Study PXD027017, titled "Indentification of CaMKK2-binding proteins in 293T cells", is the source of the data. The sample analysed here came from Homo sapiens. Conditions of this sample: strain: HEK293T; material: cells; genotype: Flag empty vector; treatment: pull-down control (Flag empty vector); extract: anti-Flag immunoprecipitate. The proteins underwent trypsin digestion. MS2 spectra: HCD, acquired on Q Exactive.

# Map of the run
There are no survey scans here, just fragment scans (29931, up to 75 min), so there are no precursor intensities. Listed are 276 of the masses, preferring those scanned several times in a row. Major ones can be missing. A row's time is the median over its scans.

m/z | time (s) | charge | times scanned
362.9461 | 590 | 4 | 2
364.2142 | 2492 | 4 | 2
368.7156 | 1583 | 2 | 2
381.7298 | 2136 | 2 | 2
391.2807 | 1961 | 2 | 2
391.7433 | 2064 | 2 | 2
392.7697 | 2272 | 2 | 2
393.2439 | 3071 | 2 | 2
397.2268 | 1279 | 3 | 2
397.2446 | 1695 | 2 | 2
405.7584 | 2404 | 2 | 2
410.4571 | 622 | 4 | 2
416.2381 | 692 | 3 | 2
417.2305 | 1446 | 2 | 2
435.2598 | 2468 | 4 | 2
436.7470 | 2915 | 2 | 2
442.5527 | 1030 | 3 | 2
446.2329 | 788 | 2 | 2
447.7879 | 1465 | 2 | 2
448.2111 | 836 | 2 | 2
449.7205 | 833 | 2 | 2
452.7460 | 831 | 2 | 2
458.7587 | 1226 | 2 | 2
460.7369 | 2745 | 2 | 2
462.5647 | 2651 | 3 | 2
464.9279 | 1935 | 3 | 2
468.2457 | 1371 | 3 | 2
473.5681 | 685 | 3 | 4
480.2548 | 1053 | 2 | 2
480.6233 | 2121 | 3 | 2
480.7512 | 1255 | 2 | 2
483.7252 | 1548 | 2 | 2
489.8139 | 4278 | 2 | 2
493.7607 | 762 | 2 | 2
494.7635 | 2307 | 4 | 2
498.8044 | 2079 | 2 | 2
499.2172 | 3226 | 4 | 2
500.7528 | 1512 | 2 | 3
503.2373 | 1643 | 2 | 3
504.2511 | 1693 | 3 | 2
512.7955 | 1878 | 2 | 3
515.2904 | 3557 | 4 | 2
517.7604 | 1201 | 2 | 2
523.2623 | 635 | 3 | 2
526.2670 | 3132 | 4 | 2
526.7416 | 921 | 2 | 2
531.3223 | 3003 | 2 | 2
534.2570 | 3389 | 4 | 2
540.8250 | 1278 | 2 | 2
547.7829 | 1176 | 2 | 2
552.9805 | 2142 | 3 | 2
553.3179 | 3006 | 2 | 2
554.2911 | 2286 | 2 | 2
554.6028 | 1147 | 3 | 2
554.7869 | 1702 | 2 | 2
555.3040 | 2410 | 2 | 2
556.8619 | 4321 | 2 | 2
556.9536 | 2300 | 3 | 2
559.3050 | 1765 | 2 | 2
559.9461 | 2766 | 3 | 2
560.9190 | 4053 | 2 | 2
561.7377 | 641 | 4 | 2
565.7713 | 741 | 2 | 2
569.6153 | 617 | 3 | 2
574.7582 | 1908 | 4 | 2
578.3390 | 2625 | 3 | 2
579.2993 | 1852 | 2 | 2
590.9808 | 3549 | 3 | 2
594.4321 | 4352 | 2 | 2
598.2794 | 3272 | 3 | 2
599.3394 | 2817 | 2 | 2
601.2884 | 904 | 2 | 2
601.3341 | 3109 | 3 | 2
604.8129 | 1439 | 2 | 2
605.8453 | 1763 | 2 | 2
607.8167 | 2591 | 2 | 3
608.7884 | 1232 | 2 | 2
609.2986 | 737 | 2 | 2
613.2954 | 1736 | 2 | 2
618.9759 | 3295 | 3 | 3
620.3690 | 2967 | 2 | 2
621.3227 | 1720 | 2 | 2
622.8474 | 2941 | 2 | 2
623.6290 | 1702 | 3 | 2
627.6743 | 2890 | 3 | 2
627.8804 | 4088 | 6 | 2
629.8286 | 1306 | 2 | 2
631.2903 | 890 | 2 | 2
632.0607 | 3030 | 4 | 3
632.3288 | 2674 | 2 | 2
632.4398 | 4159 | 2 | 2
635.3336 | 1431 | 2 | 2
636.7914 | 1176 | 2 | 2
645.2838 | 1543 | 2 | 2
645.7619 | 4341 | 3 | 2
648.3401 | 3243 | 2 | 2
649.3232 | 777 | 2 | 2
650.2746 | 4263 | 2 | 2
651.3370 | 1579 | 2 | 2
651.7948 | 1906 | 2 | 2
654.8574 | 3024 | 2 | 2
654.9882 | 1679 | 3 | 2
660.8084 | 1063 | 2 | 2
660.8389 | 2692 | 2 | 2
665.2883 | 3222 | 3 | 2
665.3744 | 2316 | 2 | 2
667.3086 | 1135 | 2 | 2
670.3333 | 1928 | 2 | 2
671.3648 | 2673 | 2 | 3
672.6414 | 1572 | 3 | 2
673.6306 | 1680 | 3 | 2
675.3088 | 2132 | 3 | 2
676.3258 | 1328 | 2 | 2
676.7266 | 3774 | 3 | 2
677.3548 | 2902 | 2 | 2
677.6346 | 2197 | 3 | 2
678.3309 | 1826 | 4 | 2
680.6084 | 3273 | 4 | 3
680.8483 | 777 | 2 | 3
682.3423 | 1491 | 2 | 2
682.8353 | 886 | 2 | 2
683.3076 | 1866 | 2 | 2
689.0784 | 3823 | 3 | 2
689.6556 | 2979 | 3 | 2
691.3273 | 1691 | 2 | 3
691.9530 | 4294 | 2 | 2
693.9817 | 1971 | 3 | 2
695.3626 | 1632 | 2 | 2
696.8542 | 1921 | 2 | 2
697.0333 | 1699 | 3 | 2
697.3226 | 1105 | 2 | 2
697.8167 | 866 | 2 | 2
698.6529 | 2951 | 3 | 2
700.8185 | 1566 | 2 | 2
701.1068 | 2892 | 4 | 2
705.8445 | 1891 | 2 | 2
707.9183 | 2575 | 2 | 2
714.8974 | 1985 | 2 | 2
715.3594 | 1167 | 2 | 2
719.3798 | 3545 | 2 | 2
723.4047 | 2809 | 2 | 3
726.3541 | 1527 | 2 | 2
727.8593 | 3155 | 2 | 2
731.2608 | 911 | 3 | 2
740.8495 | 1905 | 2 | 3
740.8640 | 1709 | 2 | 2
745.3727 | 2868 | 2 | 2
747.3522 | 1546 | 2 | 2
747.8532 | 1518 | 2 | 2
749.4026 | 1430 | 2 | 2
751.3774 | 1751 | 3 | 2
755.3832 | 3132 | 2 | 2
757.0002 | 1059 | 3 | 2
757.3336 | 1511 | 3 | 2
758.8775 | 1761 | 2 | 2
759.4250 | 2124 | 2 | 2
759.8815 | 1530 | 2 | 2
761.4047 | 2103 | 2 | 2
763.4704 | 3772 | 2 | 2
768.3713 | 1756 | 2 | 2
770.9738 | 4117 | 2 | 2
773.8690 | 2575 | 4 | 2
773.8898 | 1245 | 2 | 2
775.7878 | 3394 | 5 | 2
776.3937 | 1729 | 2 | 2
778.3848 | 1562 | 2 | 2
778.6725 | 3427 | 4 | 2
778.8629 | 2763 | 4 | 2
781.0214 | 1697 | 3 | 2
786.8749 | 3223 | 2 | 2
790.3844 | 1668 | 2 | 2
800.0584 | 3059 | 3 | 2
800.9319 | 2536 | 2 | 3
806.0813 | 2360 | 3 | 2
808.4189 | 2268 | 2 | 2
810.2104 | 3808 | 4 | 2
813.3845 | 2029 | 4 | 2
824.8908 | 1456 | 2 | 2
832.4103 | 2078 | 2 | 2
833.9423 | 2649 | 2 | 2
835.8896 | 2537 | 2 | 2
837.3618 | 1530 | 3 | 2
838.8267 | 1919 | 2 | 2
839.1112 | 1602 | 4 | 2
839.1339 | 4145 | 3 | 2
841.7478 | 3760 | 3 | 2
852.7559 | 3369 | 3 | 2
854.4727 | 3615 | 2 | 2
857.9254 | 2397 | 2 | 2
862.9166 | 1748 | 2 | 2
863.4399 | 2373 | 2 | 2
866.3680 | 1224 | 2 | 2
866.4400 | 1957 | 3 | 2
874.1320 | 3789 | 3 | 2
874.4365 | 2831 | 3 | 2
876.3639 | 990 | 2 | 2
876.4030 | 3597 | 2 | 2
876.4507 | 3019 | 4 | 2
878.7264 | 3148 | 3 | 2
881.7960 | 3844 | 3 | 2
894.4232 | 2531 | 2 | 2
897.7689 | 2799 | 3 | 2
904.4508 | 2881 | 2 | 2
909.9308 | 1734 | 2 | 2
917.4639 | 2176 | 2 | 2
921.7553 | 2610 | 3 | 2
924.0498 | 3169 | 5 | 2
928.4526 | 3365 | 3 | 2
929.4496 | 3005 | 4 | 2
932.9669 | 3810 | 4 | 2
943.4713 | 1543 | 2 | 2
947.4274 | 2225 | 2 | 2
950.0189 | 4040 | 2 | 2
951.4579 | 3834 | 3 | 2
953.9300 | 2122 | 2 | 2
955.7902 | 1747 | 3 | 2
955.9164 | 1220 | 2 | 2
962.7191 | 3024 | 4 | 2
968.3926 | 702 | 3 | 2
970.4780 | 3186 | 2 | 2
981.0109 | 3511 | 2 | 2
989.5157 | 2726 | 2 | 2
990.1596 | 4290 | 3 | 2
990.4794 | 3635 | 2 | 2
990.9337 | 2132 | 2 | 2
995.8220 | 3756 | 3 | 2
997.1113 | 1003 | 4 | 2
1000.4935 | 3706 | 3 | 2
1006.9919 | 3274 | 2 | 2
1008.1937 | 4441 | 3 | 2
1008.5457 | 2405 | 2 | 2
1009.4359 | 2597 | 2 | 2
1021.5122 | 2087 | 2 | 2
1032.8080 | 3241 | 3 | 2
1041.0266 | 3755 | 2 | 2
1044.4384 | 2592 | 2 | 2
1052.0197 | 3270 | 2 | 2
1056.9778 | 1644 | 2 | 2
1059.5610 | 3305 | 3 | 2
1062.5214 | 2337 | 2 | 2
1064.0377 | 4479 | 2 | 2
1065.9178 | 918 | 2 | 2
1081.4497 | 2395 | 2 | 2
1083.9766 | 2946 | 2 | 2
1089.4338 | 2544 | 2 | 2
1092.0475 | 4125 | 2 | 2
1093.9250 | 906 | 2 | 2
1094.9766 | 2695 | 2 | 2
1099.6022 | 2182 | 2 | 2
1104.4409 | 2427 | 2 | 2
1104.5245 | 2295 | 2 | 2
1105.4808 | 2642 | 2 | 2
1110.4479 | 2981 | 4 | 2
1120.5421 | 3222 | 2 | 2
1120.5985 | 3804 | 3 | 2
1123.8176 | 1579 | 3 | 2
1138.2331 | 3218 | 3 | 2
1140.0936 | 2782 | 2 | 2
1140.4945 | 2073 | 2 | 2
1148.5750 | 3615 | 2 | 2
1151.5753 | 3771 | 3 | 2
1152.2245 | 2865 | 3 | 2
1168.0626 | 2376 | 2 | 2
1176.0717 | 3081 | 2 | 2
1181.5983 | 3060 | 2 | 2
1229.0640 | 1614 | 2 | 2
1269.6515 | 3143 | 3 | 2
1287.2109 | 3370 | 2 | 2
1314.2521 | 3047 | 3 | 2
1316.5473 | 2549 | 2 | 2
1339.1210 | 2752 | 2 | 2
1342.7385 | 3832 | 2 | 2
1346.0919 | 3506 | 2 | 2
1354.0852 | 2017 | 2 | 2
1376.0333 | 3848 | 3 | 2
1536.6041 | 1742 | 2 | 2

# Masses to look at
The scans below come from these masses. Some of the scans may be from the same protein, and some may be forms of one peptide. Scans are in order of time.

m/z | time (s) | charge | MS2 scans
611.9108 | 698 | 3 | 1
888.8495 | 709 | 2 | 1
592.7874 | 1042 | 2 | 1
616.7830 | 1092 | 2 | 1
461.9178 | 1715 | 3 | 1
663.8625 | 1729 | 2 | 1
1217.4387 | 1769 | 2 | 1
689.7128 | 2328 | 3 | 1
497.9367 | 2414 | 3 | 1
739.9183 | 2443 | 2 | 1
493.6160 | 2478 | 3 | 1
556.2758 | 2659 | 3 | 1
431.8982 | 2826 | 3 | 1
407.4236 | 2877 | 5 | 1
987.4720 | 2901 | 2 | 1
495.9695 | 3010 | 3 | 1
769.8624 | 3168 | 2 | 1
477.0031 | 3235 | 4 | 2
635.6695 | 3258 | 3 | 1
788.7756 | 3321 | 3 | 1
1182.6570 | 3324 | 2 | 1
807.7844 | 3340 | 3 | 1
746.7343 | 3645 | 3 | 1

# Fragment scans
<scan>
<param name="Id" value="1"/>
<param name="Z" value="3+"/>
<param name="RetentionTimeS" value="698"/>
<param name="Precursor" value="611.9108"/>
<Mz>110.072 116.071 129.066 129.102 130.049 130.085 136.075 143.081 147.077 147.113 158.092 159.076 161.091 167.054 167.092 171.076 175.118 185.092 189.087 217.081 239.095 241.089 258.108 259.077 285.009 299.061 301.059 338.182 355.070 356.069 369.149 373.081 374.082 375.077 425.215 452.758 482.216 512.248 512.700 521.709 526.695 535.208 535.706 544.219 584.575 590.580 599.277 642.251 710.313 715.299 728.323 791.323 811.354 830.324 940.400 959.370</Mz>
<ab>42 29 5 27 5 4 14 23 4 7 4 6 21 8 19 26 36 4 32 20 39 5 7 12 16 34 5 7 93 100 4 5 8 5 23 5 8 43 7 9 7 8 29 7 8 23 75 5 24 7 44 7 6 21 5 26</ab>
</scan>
Peak annotations:
* 175.118 = y1
* 338.182 = y2
* 425.215 = y3
* 512.248 = y4
* 599.277 = y5
* 728.323 = y6
* 189.087 = b2
* 715.299 = b7
* 830.324 = b8
* 959.370 = b9
* 158.092 = y1-NH3
* 710.313 = y6-H2O
* 811.354 = y7-CH4SO
* 940.400 = y8-CH4SO
* 171.076 = b2-H2O
* 258.108 = b3-H2O
* 161.091 = a2
* 590.580 = precursor-CH4SO+++
* 159.076 = internal-GT
* 217.081 = internal-TD
* 369.149 = internal-SSH(cam)
* 110.072 = imm H
* 136.075 = imm Y
Putative peptide: STSSH(cam)GTDEM(ox)ESSSYR
ID confidence: 0.65
From: PHD finger protein 6 (PHF6, Q8IWS0), if the peptide is right

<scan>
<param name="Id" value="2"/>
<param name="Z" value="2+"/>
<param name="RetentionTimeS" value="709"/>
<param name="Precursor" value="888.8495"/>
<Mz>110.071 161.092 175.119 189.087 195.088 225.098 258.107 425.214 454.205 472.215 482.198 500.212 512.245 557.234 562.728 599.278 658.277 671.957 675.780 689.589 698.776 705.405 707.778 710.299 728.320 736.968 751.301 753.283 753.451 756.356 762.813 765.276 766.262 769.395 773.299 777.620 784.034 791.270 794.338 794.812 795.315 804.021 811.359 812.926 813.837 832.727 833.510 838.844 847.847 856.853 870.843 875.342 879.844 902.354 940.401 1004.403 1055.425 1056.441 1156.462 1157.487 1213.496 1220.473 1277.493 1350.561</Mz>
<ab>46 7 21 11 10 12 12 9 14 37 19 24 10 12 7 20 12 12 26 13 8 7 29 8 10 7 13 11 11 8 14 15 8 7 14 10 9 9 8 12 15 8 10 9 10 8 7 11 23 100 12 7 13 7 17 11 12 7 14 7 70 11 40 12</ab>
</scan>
Peak annotations:
* 175.119 = y1
* 425.214 = y3
* 512.245 = y4
* 599.278 = y5
* 728.320 = y6
* 1004.403 = y8
* 1220.473 = y10
* 1277.493 = y11
* 707.778 = y12++
* 751.301 = y13++
* 794.812 = y14++
* 189.087 = b2
* 500.212 = b5
* 557.234 = b6
* 658.277 = b7
* 773.299 = b8
* 902.354 = b9
* 811.359 = y7-CH4SO
* 940.401 = y8-CH4SO
* 1055.425 = y9-CH4SO
* 1213.496 = y11-CH4SO
* 1350.561 = y12-CH4SO
* 675.780 = y12-CH4SO++
* 698.776 = y12-H2O++
* 762.813 = y14-CH4SO++
* 258.107 = b3-H2O
* 482.198 = b5-H2O
* 161.092 = a2
* 472.215 = a5
* 856.853 = precursor-CH4SO++
* 879.844 = precursor-H2O++
* 110.071 = imm H
* 795.315 = y14++ iso1
Putative peptide: STSSHGTDEM(ox)ESSSYR
ID confidence: 0.99
From: PHD finger protein 6 (PHF6, Q8IWS0)

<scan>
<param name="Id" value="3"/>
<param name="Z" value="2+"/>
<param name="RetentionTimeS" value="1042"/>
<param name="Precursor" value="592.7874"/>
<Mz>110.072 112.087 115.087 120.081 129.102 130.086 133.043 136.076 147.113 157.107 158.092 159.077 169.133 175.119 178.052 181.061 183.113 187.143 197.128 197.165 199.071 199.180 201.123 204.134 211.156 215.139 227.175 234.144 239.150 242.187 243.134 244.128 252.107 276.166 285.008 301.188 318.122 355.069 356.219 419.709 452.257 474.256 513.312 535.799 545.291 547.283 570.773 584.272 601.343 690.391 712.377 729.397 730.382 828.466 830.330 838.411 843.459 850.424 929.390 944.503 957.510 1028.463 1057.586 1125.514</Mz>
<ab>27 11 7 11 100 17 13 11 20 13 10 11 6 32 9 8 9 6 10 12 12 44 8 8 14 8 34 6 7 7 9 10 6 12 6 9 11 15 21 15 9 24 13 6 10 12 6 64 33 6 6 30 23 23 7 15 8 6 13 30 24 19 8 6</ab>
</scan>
Peak annotations:
* 175.119 = y1
* 830.330 = y6
* 929.390 = y7
* 1028.463 = y8
* 690.391 = b6
* 850.424 = b7
* 157.107 = y1-H2O
* 158.092 = y1-NH3
* 318.122 = y2-NH3
* 239.150 = b2-NH3
* 584.272 = precursor-NH3++
* 112.087 = imm R-NH3
* 120.081 = imm F
* 133.043 = imm C(cam)
Putative peptide: RVVTFSC(cam)C(cam)R
ID confidence: 0.99
From: Rho GTPase-activating protein 8 (ARHGAP8, P85298)
Another precursor seems to contribute: LLEVQGSRPGK [z=2] - y1 147.113, y2 204.134, b2 227.175, y3 301.188, b3 356.219, y6 601.343, y7 729.397, y8 828.466, y9 957.510

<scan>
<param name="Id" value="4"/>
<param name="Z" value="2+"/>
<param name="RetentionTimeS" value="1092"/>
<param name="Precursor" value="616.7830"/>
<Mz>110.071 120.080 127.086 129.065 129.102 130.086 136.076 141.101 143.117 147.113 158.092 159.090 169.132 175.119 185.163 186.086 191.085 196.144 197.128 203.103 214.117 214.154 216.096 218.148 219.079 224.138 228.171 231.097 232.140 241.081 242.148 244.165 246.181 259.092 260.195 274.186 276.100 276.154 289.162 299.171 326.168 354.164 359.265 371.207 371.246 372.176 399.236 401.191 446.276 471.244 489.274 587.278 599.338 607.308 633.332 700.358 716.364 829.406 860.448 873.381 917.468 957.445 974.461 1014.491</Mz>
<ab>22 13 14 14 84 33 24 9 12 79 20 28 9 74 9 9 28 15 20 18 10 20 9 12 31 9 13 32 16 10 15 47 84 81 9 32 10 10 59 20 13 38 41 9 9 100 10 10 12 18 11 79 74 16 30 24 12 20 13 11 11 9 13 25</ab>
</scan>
Peak annotations:
* 175.119 = y1
* 232.140 = y2
* 587.278 = y5
* 700.358 = y6
* 829.406 = y7
* 957.445 = y8
* 1014.491 = y9
* 219.079 = b2
* 276.100 = b3
* 158.092 = y1-NH3
* 191.085 = a2
Putative peptide: M(ox)AGQEIPEEGR
ID confidence: 0.99
From: WW domain-binding protein 11 (WBP11, Q9Y2W2)

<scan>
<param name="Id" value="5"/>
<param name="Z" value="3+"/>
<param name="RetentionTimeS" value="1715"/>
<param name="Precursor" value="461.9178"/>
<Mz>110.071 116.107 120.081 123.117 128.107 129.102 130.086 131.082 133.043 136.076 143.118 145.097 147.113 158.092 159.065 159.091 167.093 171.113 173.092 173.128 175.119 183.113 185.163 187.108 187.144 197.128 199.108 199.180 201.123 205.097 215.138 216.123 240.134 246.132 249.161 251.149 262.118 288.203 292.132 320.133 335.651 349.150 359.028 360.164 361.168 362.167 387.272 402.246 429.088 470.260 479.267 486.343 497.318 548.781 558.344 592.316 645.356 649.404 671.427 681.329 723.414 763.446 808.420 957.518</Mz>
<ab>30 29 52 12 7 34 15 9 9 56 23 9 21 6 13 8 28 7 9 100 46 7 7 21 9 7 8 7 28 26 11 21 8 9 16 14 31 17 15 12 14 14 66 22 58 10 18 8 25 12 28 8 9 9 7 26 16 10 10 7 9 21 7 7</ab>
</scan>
Peak annotations:
* 175.119 = y1
* 288.203 = y2
* 387.272 = y3
* 486.343 = y4
* 649.404 = y5
* 763.446 = y6
* 957.518 = y7
* 479.267 = y7++
* 592.316 = y9++
* 201.123 = b2
* 548.781 = b9++
* 158.092 = y1-NH3
* 183.113 = b2-H2O
* 173.128 = a2
* 110.071 = imm H
* 136.076 = imm Y
Putative peptide: SLPEH(cam)NYVVLR
ID confidence: 0.90
From: Rho GTPase-activating protein 8 (ARHGAP8, P85298)

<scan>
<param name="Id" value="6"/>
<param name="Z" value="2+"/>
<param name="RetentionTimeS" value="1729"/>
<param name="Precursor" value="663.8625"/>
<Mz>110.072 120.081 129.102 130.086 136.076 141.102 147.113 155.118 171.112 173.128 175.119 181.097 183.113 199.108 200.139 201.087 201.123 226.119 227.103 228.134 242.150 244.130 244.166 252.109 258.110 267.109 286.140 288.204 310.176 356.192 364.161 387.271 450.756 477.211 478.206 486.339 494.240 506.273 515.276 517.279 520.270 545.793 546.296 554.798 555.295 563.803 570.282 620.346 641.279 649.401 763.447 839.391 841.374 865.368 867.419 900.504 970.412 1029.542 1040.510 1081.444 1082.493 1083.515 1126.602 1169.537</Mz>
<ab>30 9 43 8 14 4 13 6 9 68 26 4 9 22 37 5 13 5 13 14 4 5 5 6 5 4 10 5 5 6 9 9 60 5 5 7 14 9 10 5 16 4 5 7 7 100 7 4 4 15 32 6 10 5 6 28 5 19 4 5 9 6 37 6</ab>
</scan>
Against scan 5, this peptide measures about 57.02 Da lighter. Recurring here: that scan's b2, y1, y2, y3, y4, y5 and y6. Moved by the same mass, divided by the ion's charge: that scan's b9++ to 520.270, y7 to 900.504, y7++ to 450.756, y9++ to 563.803.
Peak annotations:
* 175.119 = y1
* 288.204 = y2
* 387.271 = y3
* 486.339 = y4
* 649.401 = y5
* 763.447 = y6
* 900.504 = y7
* 450.756 = y7++
* 1029.542 = y8
* 515.276 = y8++
* 1126.602 = y9
* 563.803 = y9++
* 620.346 = y10++
* 201.123 = b2
* 841.374 = b7
* 520.270 = b9++
* 506.273 = y8-H2O++
* 554.798 = y9-H2O++
* 555.295 = y9-NH3++
* 183.113 = b2-H2O
* 173.128 = a2
* 199.108 = internal-PE-CO
* 227.103 = internal-PE
* 252.109 = internal-HN
* 267.109 = internal-EH
* 364.161 = internal-PEH
* 478.206 = internal-PEHN
* 110.072 = imm H
* 136.076 = imm Y
Putative peptide: SLPEHNYVVLR
ID confidence: 0.99
From: Rho GTPase-activating protein 8 (ARHGAP8, P85298)

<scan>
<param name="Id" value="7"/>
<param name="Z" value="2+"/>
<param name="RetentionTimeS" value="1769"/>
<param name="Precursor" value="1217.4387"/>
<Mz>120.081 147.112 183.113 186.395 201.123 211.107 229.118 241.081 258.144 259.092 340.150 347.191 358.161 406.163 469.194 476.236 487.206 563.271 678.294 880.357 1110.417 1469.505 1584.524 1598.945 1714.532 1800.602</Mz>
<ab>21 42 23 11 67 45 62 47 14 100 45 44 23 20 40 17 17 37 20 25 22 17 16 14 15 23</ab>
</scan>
Peak annotations:
* 147.112 = y1
* 347.191 = y3
* 476.236 = y4
* 563.271 = y5
* 678.294 = y6
* 880.357 = y8
* 1110.417 = y10
* 1469.505 = y13
* 1584.524 = y14
* 1800.602 = y16
* 229.118 = b2
* 358.161 = b3
* 487.206 = b4
* 258.144 = y2-H2O
* 211.107 = b2-H2O
* 340.150 = b3-H2O
* 469.194 = b4-H2O
* 201.123 = a2
* 241.081 = internal-EE-H2O
* 259.092 = internal-EE
* 406.163 = internal-EEF
* 120.081 = imm F
Putative peptide: EVEEFSEDDDEDDSDDSEAEK
ID confidence: 0.99
From: WW domain-binding protein 11 (WBP11, Q9Y2W2)

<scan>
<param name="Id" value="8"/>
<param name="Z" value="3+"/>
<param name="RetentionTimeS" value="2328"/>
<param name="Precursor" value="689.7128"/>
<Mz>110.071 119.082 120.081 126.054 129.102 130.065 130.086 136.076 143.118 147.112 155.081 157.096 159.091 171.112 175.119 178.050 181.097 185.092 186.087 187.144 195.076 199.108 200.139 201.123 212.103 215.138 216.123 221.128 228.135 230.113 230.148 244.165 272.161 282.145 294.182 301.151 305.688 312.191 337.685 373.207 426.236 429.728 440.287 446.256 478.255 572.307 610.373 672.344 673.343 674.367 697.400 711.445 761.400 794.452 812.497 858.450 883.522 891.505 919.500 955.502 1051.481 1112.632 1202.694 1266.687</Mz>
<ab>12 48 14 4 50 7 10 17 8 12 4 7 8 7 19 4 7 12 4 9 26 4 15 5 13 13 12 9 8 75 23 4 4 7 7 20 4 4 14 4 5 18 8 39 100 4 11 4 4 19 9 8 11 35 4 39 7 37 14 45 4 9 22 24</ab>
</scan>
Peak annotations:
* 175.119 = y1
* 674.367 = y6
* 337.685 = y6++
* 761.400 = y7
* 858.450 = y8
* 429.728 = y8++
* 955.502 = y9
* 478.255 = y9++
* 1266.687 = y12
* 230.113 = b2
* 301.151 = b3
* 572.307 = b6
* 1112.632 = b11
* 305.688 = y6-CH4SO++
* 697.400 = y7-CH4SO
* 794.452 = y8-CH4SO
* 891.505 = y9-CH4SO
* 446.256 = y9-CH4SO++
* 1202.694 = y12-CH4SO
* 212.103 = b2-H2O
* 143.118 = internal-GL-CO
* 157.096 = internal-PS-CO
* 171.112 = internal-GL
* 181.097 = internal-PT-H2O
* 185.092 = internal-PS
* 187.144 = internal-LT-CO
* 199.108 = internal-PT
* 215.138 = internal-LT
* 230.148 = internal-TK
* 272.161 = internal-TGL
* 282.145 = internal-PPS
* 294.182 = internal-PTL-H2O
* 312.191 = internal-PTL
* 373.207 = internal-TGLT
* 440.287 = internal-LTKP
Putative peptide: TQATGLTKPTLPPSPLM(ox)AAR
ID confidence: 0.99
From: Rho GTPase-activating protein 8 (ARHGAP8, P85298)

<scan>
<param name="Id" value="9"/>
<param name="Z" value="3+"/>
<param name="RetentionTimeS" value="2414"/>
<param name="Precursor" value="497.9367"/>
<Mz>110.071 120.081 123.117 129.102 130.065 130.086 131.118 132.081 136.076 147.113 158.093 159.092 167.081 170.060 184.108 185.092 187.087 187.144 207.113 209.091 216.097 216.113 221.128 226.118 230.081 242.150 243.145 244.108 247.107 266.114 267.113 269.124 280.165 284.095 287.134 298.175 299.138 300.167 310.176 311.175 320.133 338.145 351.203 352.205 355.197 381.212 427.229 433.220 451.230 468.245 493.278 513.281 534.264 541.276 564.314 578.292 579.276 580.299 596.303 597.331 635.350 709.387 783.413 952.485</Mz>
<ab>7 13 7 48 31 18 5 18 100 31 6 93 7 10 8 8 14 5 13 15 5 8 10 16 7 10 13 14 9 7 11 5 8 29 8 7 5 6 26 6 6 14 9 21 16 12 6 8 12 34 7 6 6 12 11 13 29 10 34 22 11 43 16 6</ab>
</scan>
Peak annotations:
* 147.113 = y1
* 310.176 = y2
* 381.212 = y3
* 468.245 = y4
* 596.303 = y5
* 709.387 = y6
* 355.197 = y6++
* 952.485 = y8
* 243.145 = b2
* 427.229 = b4
* 597.331 = b6
* 783.413 = b7
* 129.102 = y1-H2O
* 130.086 = y1-NH3
* 578.292 = y5-H2O
* 579.276 = y5-NH3
* 226.118 = b2-NH3
* 167.081 = internal-PS-H2O
* 185.092 = internal-PS
* 216.097 = internal-QS
* 216.113 = internal-GW-CO
* 242.150 = internal-LQ
* 244.108 = internal-GW
* 269.124 = internal-QSA-H2O
* 280.165 = internal-PSL-H2O
* 287.134 = internal-QSA
* 298.175 = internal-PSL
* 541.276 = internal-PSLGW
* 136.076 = imm Y
* 159.092 = imm W
Putative peptide: NKPSLGWLQSAYK
ID confidence: 0.99
From: Rho GTPase-activating protein 8 (ARHGAP8, P85298)

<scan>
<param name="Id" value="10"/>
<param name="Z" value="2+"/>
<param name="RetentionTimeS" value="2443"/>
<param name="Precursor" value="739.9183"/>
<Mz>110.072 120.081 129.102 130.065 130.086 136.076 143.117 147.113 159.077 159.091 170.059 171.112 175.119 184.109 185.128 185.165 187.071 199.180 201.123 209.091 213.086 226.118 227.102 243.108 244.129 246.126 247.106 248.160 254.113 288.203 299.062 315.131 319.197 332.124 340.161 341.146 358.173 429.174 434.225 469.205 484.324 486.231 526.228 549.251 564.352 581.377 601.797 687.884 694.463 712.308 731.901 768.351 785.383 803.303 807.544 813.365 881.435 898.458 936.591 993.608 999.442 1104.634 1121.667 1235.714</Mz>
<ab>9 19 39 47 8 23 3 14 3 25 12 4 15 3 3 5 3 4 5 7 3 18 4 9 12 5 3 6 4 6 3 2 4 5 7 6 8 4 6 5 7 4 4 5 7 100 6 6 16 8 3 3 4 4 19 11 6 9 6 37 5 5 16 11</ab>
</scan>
Peak annotations:
* 175.119 = y1
* 288.203 = y2
* 484.324 = y4
* 581.377 = y5
* 694.463 = y6
* 807.544 = y7
* 936.591 = y8
* 993.608 = y9
* 1121.667 = y10
* 1235.714 = y11
* 244.129 = b2
* 358.173 = b3
* 486.231 = b4
* 785.383 = b7
* 898.458 = b8
* 564.352 = y5-NH3
* 1104.634 = y10-NH3
* 226.118 = b2-H2O
* 227.102 = b2-NH3
* 340.161 = b3-H2O
* 341.146 = b3-NH3
* 469.205 = b4-NH3
* 526.228 = b5-NH3
* 768.351 = b7-NH3
* 881.435 = b8-NH3
* 159.077 = internal-GE-CO
* 187.071 = internal-GE
* 243.108 = internal-NQ
* 315.131 = internal-QGE
* 429.174 = internal-NQGE
Putative peptide: DKNQGELIPPVLR
ID confidence: 0.99
From: Rho GTPase-activating protein 8 (ARHGAP8, P85298)

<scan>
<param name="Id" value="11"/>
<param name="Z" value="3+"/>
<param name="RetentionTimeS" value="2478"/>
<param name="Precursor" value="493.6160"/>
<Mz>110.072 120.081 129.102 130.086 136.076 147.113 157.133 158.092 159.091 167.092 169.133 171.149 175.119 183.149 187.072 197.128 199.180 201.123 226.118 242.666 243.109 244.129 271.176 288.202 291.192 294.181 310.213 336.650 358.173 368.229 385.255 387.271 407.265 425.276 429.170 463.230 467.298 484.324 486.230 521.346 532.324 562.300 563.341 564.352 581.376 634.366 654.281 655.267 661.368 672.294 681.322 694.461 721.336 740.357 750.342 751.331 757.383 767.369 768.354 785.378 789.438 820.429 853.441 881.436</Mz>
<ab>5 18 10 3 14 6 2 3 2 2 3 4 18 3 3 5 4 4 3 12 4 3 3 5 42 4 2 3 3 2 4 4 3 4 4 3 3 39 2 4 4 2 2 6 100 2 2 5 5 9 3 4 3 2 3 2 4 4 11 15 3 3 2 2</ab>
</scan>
The same neutral mass as scan 10, in a different charge state. Recurring here: scan 10's b3, b4, b7, y1, y2, y4, y5 and y6.
Peak annotations:
* 175.119 = y1
* 288.202 = y2
* 387.271 = y3
* 484.324 = y4
* 242.666 = y4++
* 581.376 = y5
* 291.192 = y5++
* 694.461 = y6
* 244.129 = b2
* 358.173 = b3
* 486.230 = b4
* 672.294 = b6
* 336.650 = b6++
* 785.378 = b7
* 158.092 = y1-NH3
* 271.176 = y2-NH3
* 467.298 = y4-NH3
* 564.352 = y5-NH3
* 226.118 = b2-H2O
* 654.281 = b6-H2O
* 655.267 = b6-NH3
* 767.369 = b7-H2O
* 768.354 = b7-NH3
* 881.436 = b8-NH3
* 757.383 = a7
* 169.133 = internal-PV-CO
* 187.072 = internal-GE
* 197.128 = internal-PV
* 243.109 = internal-NQ
* 294.181 = internal-PPV
* 310.213 = internal-PVL
* 407.265 = internal-IPPV
* 429.170 = internal-NQGE
Putative peptide: DKNQGELIPPVLR
ID confidence: 0.98
From: Rho GTPase-activating protein 8 (ARHGAP8, P85298)

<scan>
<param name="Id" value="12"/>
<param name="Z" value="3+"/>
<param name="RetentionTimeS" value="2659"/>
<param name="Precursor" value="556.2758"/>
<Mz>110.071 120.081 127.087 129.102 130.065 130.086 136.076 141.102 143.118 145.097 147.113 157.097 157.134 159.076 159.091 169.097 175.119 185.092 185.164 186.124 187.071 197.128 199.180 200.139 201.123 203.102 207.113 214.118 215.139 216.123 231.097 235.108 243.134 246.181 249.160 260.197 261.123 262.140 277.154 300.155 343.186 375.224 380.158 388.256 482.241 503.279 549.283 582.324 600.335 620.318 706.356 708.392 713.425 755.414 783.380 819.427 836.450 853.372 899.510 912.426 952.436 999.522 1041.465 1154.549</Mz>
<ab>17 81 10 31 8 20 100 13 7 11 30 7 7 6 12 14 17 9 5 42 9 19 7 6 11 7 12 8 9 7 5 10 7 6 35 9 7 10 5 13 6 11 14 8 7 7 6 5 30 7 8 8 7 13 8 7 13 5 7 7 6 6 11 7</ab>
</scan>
Peak annotations:
* 147.113 = y1
* 549.283 = y4
* 620.318 = y5
* 783.380 = y6
* 912.426 = y7
* 1041.465 = y8
* 1154.549 = y9
* 214.118 = b2
* 129.102 = y1-H2O
* 130.086 = y1-NH3
* 186.124 = a2
* 300.155 = internal-DAI
* 136.076 = imm Y
Putative peptide: NVDAILEEYANC(cam)KK
ID confidence: 0.99
From: Mortality factor 4-like protein 2 (MORF4L2, Q15014)

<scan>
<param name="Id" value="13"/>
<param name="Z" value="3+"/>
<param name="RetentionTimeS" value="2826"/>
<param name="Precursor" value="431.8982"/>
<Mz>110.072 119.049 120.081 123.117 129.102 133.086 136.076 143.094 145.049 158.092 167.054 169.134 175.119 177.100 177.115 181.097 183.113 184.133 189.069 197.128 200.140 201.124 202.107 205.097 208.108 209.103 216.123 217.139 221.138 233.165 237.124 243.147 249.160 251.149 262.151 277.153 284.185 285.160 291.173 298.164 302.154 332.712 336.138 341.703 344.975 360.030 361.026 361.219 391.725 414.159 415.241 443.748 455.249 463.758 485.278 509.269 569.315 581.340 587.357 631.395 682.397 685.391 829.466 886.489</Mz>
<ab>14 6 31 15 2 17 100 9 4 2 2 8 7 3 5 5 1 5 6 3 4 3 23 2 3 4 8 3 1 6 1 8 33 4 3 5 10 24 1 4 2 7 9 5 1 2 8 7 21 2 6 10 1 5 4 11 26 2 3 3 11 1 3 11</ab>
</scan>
Peak annotations:
* 175.119 = y1
* 262.151 = y2
* 361.219 = y3
* 569.315 = y5
* 285.160 = y5++
* 682.397 = y6
* 341.703 = y6++
* 829.466 = y7
* 415.241 = y7++
* 886.489 = y8
* 443.748 = y8++
* 509.269 = y9++
* 277.153 = b2
* 158.092 = y1-NH3
* 249.160 = a2
* 177.100 = internal-GF-CO
* 189.069 = internal-MG
* 205.097 = internal-GF
* 209.103 = internal-HA
* 251.149 = internal-LH
* 302.154 = internal-LMG
* 336.138 = internal-MGF
* 110.072 = imm H
* 120.081 = imm F
* 136.076 = imm Y
Putative peptide: YLMGFLHAVSR
ID confidence: 0.99
From: Rho GTPase-activating protein 8 (ARHGAP8, P85298)

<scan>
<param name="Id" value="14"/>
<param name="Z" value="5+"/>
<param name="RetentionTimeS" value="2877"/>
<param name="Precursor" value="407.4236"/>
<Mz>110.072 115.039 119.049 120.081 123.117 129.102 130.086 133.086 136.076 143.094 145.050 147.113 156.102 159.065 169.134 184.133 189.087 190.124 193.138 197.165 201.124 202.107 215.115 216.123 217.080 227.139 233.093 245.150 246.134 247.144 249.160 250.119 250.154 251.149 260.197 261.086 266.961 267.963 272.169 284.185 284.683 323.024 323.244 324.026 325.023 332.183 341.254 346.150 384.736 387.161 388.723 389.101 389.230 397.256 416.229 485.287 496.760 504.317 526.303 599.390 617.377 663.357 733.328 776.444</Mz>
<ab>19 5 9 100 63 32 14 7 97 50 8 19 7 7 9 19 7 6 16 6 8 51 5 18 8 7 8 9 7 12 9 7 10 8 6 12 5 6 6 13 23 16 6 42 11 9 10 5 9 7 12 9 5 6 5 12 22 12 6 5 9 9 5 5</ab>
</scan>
Peak annotations:
* 147.113 = y1
* 260.197 = y2
* 397.256 = y3
* 526.303 = y4
* 663.357 = y5
* 332.183 = y5++
* 776.444 = y6
* 388.723 = y6++
* 496.760 = y8++
* 341.254 = b3
* 504.317 = b4
* 129.102 = y1-H2O
* 130.086 = y1-NH3
* 323.244 = b3-H2O
* 110.072 = imm H
* 120.081 = imm F
* 136.076 = imm Y
Putative peptide: KVIYFNYLSELHEHLK
ID confidence: 0.99
From: Rho GTPase-activating protein 8 (ARHGAP8, P85298)

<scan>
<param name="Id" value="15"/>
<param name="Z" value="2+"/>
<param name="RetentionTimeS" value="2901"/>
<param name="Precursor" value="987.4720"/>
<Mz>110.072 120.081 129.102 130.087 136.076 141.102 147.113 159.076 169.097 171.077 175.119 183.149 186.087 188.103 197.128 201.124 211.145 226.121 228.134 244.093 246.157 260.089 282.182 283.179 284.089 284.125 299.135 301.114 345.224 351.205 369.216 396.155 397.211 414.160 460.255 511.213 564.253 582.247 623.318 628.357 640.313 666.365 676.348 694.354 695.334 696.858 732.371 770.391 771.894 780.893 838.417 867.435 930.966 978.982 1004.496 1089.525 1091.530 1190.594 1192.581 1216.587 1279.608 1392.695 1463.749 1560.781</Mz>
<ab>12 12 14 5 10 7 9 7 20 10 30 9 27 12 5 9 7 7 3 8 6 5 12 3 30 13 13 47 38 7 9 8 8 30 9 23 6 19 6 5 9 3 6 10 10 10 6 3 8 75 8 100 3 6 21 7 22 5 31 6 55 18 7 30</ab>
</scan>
Peak annotations:
* 175.119 = y1
* 246.157 = y2
* 345.224 = y3
* 460.255 = y4
* 623.318 = y5
* 770.391 = y6
* 867.435 = y7
* 1004.496 = y8
* 1091.530 = y9
* 1192.581 = y10
* 1279.608 = y11
* 640.313 = y11++
* 1392.695 = y12
* 696.858 = y12++
* 1463.749 = y13
* 732.371 = y13++
* 1560.781 = y14
* 780.893 = y14++
* 838.417 = y15++
* 171.077 = b2
* 299.135 = b3
* 414.160 = b4
* 511.213 = b5
* 582.247 = b6
* 695.334 = b7
* 771.894 = y14-H2O++
* 396.155 = b4-H2O
* 141.102 = internal-PA-CO
* 169.097 = internal-PA
* 186.087 = internal-GQ
* 201.124 = internal-LS
* 244.093 = internal-QD
* 282.182 = internal-PAL
* 284.125 = internal-DPA
* 301.114 = internal-GQD
* 369.216 = internal-PALS
* 397.211 = internal-DPAL
* 110.072 = imm H
* 120.081 = imm F
* 136.076 = imm Y
Putative peptide: (ac)-AGQDPALSTSHPFYDVAR
ID confidence: 0.99
From: Rho GTPase-activating protein 8 (ARHGAP8, P85298)

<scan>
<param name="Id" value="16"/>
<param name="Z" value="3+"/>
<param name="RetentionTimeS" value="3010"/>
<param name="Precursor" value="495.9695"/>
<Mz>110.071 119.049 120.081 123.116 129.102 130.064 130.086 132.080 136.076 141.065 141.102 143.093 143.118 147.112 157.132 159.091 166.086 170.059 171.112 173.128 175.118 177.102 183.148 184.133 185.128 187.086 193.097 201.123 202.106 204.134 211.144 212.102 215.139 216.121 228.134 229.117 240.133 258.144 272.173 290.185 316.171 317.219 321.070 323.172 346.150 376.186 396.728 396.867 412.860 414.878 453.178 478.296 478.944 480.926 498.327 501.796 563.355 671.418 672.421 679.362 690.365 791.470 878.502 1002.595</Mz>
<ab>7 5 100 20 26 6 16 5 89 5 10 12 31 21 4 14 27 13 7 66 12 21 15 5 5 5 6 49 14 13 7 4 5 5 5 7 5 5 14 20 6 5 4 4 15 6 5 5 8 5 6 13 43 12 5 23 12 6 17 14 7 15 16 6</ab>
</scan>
Peak annotations:
* 175.118 = y1
* 272.173 = y2
* 679.362 = y6
* 396.728 = y7++
* 1002.595 = y9
* 501.796 = y9++
* 171.112 = b2
* 258.144 = b3
* 240.133 = b3-H2O
* 563.355 = b6-H2O
* 143.118 = a2
* 110.071 = imm H
Putative peptide: AVSILPLLGH(cam)GVPR
ID confidence: 0.35
From: WW domain-binding protein 11 (WBP11, Q9Y2W2), if the peptide is right

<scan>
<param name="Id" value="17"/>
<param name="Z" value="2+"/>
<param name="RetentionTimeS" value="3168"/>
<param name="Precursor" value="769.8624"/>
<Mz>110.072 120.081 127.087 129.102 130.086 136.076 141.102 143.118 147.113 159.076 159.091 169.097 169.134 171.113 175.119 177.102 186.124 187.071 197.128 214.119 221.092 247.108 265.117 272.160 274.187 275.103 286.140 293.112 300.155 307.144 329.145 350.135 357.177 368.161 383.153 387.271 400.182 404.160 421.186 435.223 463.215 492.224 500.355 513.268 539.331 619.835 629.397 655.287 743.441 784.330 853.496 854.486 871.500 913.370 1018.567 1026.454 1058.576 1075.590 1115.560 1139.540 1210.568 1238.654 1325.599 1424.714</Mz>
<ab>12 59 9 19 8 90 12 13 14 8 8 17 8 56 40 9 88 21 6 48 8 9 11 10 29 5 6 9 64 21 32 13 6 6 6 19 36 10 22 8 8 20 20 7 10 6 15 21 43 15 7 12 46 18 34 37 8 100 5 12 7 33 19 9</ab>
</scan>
Against scan 12, the neutral mass is about 128.10 Da lighter. The peaks in common include scan 12's b2 and y1. Shifted by that mass: that scan's y4 to 421.186 (y3 here), y5 to 492.224 (y4 here), y6 to 655.287 (y5 here), y7 to 784.330 (y6 here), y8 to 913.370 (y7 here).
Peak annotations:
* 147.113 = y1
* 307.144 = y2
* 421.186 = y3
* 492.224 = y4
* 655.287 = y5
* 784.330 = y6
* 913.370 = y7
* 1026.454 = y8
* 1139.540 = y9
* 1210.568 = y10
* 1325.599 = y11
* 214.119 = b2
* 329.145 = b3
* 400.182 = b4
* 513.268 = b5
* 129.102 = y1-H2O
* 130.086 = y1-NH3
* 404.160 = y3-NH3
* 383.153 = b4-NH3
* 186.124 = a2
* 286.140 = internal-VDA
* 300.155 = internal-DAI
* 136.076 = imm Y
Putative peptide: NVDAILEEYANC(cam)K
ID confidence: 0.99
From: Mortality factor 4-like protein 2 (MORF4L2, Q15014)

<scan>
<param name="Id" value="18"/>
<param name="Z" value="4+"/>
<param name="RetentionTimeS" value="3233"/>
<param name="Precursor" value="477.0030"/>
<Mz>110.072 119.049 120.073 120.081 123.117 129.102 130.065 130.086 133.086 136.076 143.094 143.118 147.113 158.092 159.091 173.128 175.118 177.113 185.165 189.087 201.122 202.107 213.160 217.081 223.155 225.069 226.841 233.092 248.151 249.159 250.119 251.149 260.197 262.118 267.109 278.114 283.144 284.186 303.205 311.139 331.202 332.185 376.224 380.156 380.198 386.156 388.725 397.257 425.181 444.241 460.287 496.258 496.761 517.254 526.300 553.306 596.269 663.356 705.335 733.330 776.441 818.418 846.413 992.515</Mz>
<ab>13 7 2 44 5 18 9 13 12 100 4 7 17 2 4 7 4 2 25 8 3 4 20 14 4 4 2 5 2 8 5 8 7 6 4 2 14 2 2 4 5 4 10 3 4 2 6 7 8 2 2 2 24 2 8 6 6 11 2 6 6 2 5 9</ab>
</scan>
Compared with scan 14, the neutral mass is about 128.10 Da lighter. Recurring here: scan 14's y2, y3, y4, y5, y5++, y6, y6++ and y8++. Shifted by that mass: scan 14's b3 to 213.160 (b2 here), b4 to 376.224 (b3 here).
Peak annotations:
* 147.113 = y1
* 260.197 = y2
* 397.257 = y3
* 526.300 = y4
* 663.356 = y5
* 332.185 = y5++
* 776.441 = y6
* 388.725 = y6++
* 992.515 = y8
* 496.761 = y8++
* 553.306 = y9++
* 213.160 = b2
* 376.224 = b3
* 129.102 = y1-H2O
* 130.086 = y1-NH3
* 444.241 = y7-H2O++
* 185.165 = a2
* 173.128 = internal-LS-CO
* 189.087 = internal-SE-CO
* 201.122 = internal-LS
* 217.081 = internal-SE
* 223.155 = internal-LH-CO
* 250.119 = internal-NY-CO
* 251.149 = internal-LH
* 262.118 = internal-FN
* 267.109 = internal-HE
* 278.114 = internal-NY
* 283.144 = internal-YF-CO
* 311.139 = internal-YF
* 425.181 = internal-YFN
* 517.254 = internal-LHEH
* 110.072 = imm H
* 120.081 = imm F
* 136.076 = imm Y
Putative peptide: VIYFNYLSELHEHLK
ID confidence: 0.99
From: Rho GTPase-activating protein 8 (ARHGAP8, P85298)

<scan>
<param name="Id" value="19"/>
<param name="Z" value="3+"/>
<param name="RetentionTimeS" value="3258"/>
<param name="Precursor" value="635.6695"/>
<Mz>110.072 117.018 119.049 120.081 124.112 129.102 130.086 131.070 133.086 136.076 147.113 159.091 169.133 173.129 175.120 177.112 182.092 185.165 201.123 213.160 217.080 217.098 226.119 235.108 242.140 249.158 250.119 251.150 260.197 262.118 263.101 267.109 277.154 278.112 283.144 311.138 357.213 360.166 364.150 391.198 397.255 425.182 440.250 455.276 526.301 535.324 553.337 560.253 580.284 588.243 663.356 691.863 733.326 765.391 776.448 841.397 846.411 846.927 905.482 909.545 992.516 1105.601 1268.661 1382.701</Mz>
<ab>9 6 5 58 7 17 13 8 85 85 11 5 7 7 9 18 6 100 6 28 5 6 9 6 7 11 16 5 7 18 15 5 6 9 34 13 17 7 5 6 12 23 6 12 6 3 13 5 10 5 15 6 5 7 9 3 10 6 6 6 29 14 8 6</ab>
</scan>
Same neutral mass as scan 18, in a different charge state and at about the same time. Shared peaks include scan 18's b2, y1, y2, y3, y4, y5, y6 and y8.
Peak annotations:
* 147.113 = y1
* 260.197 = y2
* 397.255 = y3
* 526.301 = y4
* 663.356 = y5
* 776.448 = y6
* 905.482 = y7
* 992.516 = y8
* 1105.601 = y9
* 1268.661 = y10
* 1382.701 = y11
* 691.863 = y11++
* 765.391 = y12++
* 846.927 = y13++
* 213.160 = b2
* 129.102 = y1-H2O
* 130.086 = y1-NH3
* 185.165 = a2
* 173.129 = internal-LS-CO
* 201.123 = internal-LS
* 217.080 = internal-SE
* 249.158 = internal-IY-CO
* 250.119 = internal-NY-CO
* 251.150 = internal-LH
* 262.118 = internal-FN
* 267.109 = internal-HE
* 277.154 = internal-IY
* 278.112 = internal-NY
* 283.144 = internal-YF-CO
* 311.138 = internal-YF
* 391.198 = internal-NYL
* 425.182 = internal-YFN
* 588.243 = internal-YFNY
* 110.072 = imm H
* 120.081 = imm F
* 136.076 = imm Y
Putative peptide: VIYFNYLSELHEHLK
ID confidence: 0.99
From: Rho GTPase-activating protein 8 (ARHGAP8, P85298)

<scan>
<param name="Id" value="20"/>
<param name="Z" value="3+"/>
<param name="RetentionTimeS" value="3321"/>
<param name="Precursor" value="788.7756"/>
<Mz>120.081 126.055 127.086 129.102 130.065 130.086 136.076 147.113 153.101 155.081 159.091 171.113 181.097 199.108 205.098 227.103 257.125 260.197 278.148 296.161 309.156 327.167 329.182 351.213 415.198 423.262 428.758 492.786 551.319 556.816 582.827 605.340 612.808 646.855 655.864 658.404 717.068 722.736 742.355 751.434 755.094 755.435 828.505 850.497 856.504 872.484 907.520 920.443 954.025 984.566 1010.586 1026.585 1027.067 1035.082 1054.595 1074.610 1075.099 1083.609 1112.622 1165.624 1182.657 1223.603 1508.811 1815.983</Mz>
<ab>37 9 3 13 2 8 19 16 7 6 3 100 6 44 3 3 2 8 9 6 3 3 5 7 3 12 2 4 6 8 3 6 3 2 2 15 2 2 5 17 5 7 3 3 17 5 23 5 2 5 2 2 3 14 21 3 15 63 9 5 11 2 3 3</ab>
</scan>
Peak annotations:
* 147.113 = y1
* 260.197 = y2
* 423.262 = y3
* 551.319 = y4
* 751.434 = y6
* 850.497 = y7
* 907.520 = y8
* 1508.811 = y13
* 1035.082 = y18++
* 1083.609 = y19++
* 722.736 = y19+++
* 755.094 = y20+++
* 199.108 = b2
* 296.161 = b3
* 856.504 = b8
* 428.758 = b8++
* 1054.595 = b10
* 1182.657 = b11
* 655.864 = b12++
* 129.102 = y1-H2O
* 130.086 = y1-NH3
* 1074.610 = y19-H2O++
* 1075.099 = y19-NH3++
* 181.097 = b2-H2O
* 278.148 = b3-H2O
* 582.827 = b11-H2O++
* 646.855 = b12-H2O++
* 171.113 = a2
* 828.505 = a8
* 205.098 = internal-FG
* 257.125 = internal-QQ
* 309.156 = internal-PTQ-H2O
* 327.167 = internal-PTQ
* 329.182 = internal-SLQ
* 351.213 = internal-PPR
* 658.404 = internal-PPRPPL
* 120.081 = imm F
* 136.076 = imm Y
* 755.435 = y20+++ iso1
Putative peptide: TPPPRPPLPTQQFGVSLQYLK
ID confidence: 0.99
From: Rho GTPase-activating protein 8 (ARHGAP8, P85298)

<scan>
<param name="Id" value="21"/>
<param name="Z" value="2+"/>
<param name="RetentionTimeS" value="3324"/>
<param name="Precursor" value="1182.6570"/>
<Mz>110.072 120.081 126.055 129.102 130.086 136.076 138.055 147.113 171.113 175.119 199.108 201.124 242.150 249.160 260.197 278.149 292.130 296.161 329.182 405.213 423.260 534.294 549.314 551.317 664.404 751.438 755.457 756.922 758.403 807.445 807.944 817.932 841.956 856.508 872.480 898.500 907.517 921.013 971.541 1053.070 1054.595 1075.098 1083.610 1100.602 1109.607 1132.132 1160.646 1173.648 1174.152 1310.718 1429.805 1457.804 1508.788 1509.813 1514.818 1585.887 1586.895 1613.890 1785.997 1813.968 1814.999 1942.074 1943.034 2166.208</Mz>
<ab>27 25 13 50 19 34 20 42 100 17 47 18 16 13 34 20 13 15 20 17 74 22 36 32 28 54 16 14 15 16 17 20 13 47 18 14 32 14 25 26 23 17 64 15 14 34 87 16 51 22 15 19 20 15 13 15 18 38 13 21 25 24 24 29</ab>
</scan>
The same neutral mass as scan 20, at another charge and at about the same time. The peaks in common include scan 20's y1, y2, y3, y4, y6, y8, y13 and y19++.
Peak annotations:
* 147.113 = y1
* 260.197 = y2
* 423.260 = y3
* 551.317 = y4
* 664.404 = y5
* 751.438 = y6
* 907.517 = y8
* 1508.788 = y13
* 2166.208 = y19
* 1083.610 = y19++
* 1132.132 = y20++
* 199.108 = b2
* 296.161 = b3
* 549.314 = b5
* 856.508 = b8
* 1054.595 = b10
* 1310.718 = b12
* 1457.804 = b13
* 1514.818 = b14
* 1613.890 = b15
* 807.445 = b15++
* 1813.968 = b17
* 1942.074 = b18
* 971.541 = b18++
* 1053.070 = b19++
* 1109.607 = b20++
* 129.102 = y1-H2O
* 130.086 = y1-NH3
* 534.294 = y4-NH3
* 1075.098 = y19-NH3++
* 278.149 = b3-H2O
* 841.956 = b16-H2O++
* 898.500 = b17-H2O++
* 1100.602 = b20-H2O++
* 171.113 = a2
* 1429.805 = a13
* 1585.887 = a15
* 1785.997 = a17
* 1173.648 = precursor-H2O++
* 1174.152 = precursor-NH3++
* 201.124 = internal-SL
* 242.150 = internal-LQ
* 292.130 = internal-QY
* 329.182 = internal-SLQ
* 405.213 = internal-LQY
* 120.081 = imm F
* 136.076 = imm Y
* 807.944 = b15++ iso1
* 1586.895 = a15 iso1
Putative peptide: TPPPRPPLPTQQFGVSLQYLK
ID confidence: 0.99
From: Rho GTPase-activating protein 8 (ARHGAP8, P85298)

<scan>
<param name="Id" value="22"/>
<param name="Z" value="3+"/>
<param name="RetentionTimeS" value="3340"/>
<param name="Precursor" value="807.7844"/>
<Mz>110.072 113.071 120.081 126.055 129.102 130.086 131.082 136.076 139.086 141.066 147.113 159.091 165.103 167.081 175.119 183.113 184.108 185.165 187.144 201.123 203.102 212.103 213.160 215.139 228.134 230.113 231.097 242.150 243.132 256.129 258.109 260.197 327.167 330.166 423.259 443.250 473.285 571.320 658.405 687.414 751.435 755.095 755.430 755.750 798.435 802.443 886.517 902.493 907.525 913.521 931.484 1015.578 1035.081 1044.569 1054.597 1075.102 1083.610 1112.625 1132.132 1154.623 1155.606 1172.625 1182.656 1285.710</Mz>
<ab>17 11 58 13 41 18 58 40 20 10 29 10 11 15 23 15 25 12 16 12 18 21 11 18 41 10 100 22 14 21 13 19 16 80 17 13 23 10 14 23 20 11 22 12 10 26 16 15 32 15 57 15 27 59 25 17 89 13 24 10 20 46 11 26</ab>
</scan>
Compared with scan 20, this peptide measures about 57.03 Da heavier. Recurring here: scan 20's y1, y2, y3, y6, y8, y18++, y19++ and y20+++. Shifted by that mass: scan 20's b2 to 256.129, b8 to 913.521.
Peak annotations:
* 147.113 = y1
* 260.197 = y2
* 423.259 = y3
* 751.435 = y6
* 907.525 = y8
* 1054.597 = y9
* 1182.656 = y10
* 1035.081 = y18++
* 1083.610 = y19++
* 1132.132 = y20++
* 755.095 = y20+++
* 256.129 = b2
* 913.521 = b8
* 129.102 = y1-H2O
* 130.086 = y1-NH3
* 802.443 = y14-H2O++
* 1075.102 = y19-NH3++
* 131.082 = a1
* 228.134 = a2
* 327.167 = internal-PTQ
* 658.405 = internal-PPRPPL
* 120.081 = imm F
* 136.076 = imm Y
* 755.430 = y20+++ iso1
Putative peptide: (cam)-TPPPRPPLPTQQFGVSLQYLK
ID confidence: 0.80
From: Rho GTPase-activating protein 8 (ARHGAP8, P85298), if the peptide is right

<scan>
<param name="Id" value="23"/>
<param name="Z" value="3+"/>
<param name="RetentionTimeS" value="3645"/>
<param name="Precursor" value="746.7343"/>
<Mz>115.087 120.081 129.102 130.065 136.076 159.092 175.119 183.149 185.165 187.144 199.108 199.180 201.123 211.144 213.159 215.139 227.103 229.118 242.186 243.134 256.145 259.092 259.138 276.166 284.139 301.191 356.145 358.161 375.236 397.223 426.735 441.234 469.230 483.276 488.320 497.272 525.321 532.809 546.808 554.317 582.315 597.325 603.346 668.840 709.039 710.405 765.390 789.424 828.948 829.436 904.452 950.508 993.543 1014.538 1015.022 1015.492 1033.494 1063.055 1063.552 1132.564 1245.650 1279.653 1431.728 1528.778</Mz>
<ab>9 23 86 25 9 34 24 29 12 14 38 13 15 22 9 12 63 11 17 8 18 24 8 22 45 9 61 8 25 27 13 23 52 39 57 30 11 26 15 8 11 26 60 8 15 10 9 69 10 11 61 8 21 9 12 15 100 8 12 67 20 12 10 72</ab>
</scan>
Peak annotations:
* 175.119 = y1
* 276.166 = y2
* 375.236 = y3
* 488.320 = y4
* 603.346 = y5
* 789.424 = y6
* 904.452 = y7
* 1033.494 = y8
* 1132.564 = y9
* 1245.650 = y10
* 1431.728 = y11
* 1528.778 = y12
* 828.948 = y13++
* 1063.055 = y17++
* 709.039 = y17+++
* 211.144 = b2
* 469.230 = b4
* 582.315 = b5
* 710.405 = b6
* 993.543 = b8
* 497.272 = b8++
* 259.138 = y2-NH3
* 1015.492 = y8-H2O
* 183.149 = a2
* 441.234 = a4
* 554.317 = a5
* 185.165 = internal-LV-CO
* 199.108 = internal-PE-CO
* 201.123 = internal-VT
* 213.159 = internal-LV
* 215.139 = internal-EL-CO
* 227.103 = internal-PE
* 229.118 = internal-VE
* 242.186 = internal-LK
* 243.134 = internal-EL
* 256.145 = internal-PW-CO
* 259.092 = internal-EE
* 284.139 = internal-PW
* 356.145 = internal-PEE
* 397.223 = internal-PWL
* 525.321 = internal-LKPW
* 597.325 = internal-PEELK
* 159.092 = imm W
* 1063.552 = y17++ iso1
Putative peptide: IPEELKPWLVEDWDLVTR
ID confidence: 0.99
From: Mortality factor 4-like protein 2 (MORF4L2, Q15014)

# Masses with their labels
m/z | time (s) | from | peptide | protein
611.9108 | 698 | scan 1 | STSSH(cam)GTDEM(ox)ESSSYR (uncertain) | PHF6, if the peptide is right
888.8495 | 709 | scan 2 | STSSHGTDEM(ox)ESSSYR | PHF6
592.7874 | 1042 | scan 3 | RVVTFSC(cam)C(cam)R | ARHGAP8
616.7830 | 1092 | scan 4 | M(ox)AGQEIPEEGR | WBP11
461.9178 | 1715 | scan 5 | SLPEH(cam)NYVVLR | ARHGAP8
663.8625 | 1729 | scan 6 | SLPEHNYVVLR | ARHGAP8
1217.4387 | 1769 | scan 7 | EVEEFSEDDDEDDSDDSEAEK | WBP11
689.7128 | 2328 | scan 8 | TQATGLTKPTLPPSPLM(ox)AAR | ARHGAP8
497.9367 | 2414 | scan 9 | NKPSLGWLQSAYK | ARHGAP8
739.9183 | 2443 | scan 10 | DKNQGELIPPVLR | ARHGAP8
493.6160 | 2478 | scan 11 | DKNQGELIPPVLR | ARHGAP8
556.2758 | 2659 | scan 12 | NVDAILEEYANC(cam)KK | MORF4L2
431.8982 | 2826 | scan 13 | YLMGFLHAVSR | ARHGAP8
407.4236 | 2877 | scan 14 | KVIYFNYLSELHEHLK | ARHGAP8
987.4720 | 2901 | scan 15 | (ac)-AGQDPALSTSHPFYDVAR | ARHGAP8
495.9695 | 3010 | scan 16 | AVSILPLLGH(cam)GVPR (only a guess) | WBP11, if the peptide is right
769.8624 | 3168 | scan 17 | NVDAILEEYANC(cam)K | MORF4L2
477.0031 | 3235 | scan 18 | VIYFNYLSELHEHLK | ARHGAP8
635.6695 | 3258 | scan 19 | VIYFNYLSELHEHLK | ARHGAP8
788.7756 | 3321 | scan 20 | TPPPRPPLPTQQFGVSLQYLK | ARHGAP8
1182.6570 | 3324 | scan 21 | TPPPRPPLPTQQFGVSLQYLK | ARHGAP8
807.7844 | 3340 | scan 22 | (cam)-TPPPRPPLPTQQFGVSLQYLK (uncertain) | ARHGAP8, if the peptide is right
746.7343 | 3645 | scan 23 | IPEELKPWLVEDWDLVTR | MORF4L2

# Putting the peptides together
- Scans 3, 5, 6, 8, 9, 10, 11, 13, 14, 15, 18, 19, 20 and 21: 10 peptides of Rho GTPase-activating protein 8 (ARHGAP8, P85298). These scans cover residues 2-19, 34-42, 83-95, 166-181, 212-245, 340-361 and 442-461 of its 464 residues. Scan 22 may belong here too.
- Scans 4 and 7: 2 peptides of WW domain-binding protein 11 (WBP11, Q9Y2W2). These scans cover residues 337-368 of its 641 residues. Scan 16 may belong here too.
- Scans 12, 17 and 23: 3 peptides of Mortality factor 4-like protein 2 (MORF4L2, Q15014). These scans cover residues 125-142 and 154-167 of its 288 residues.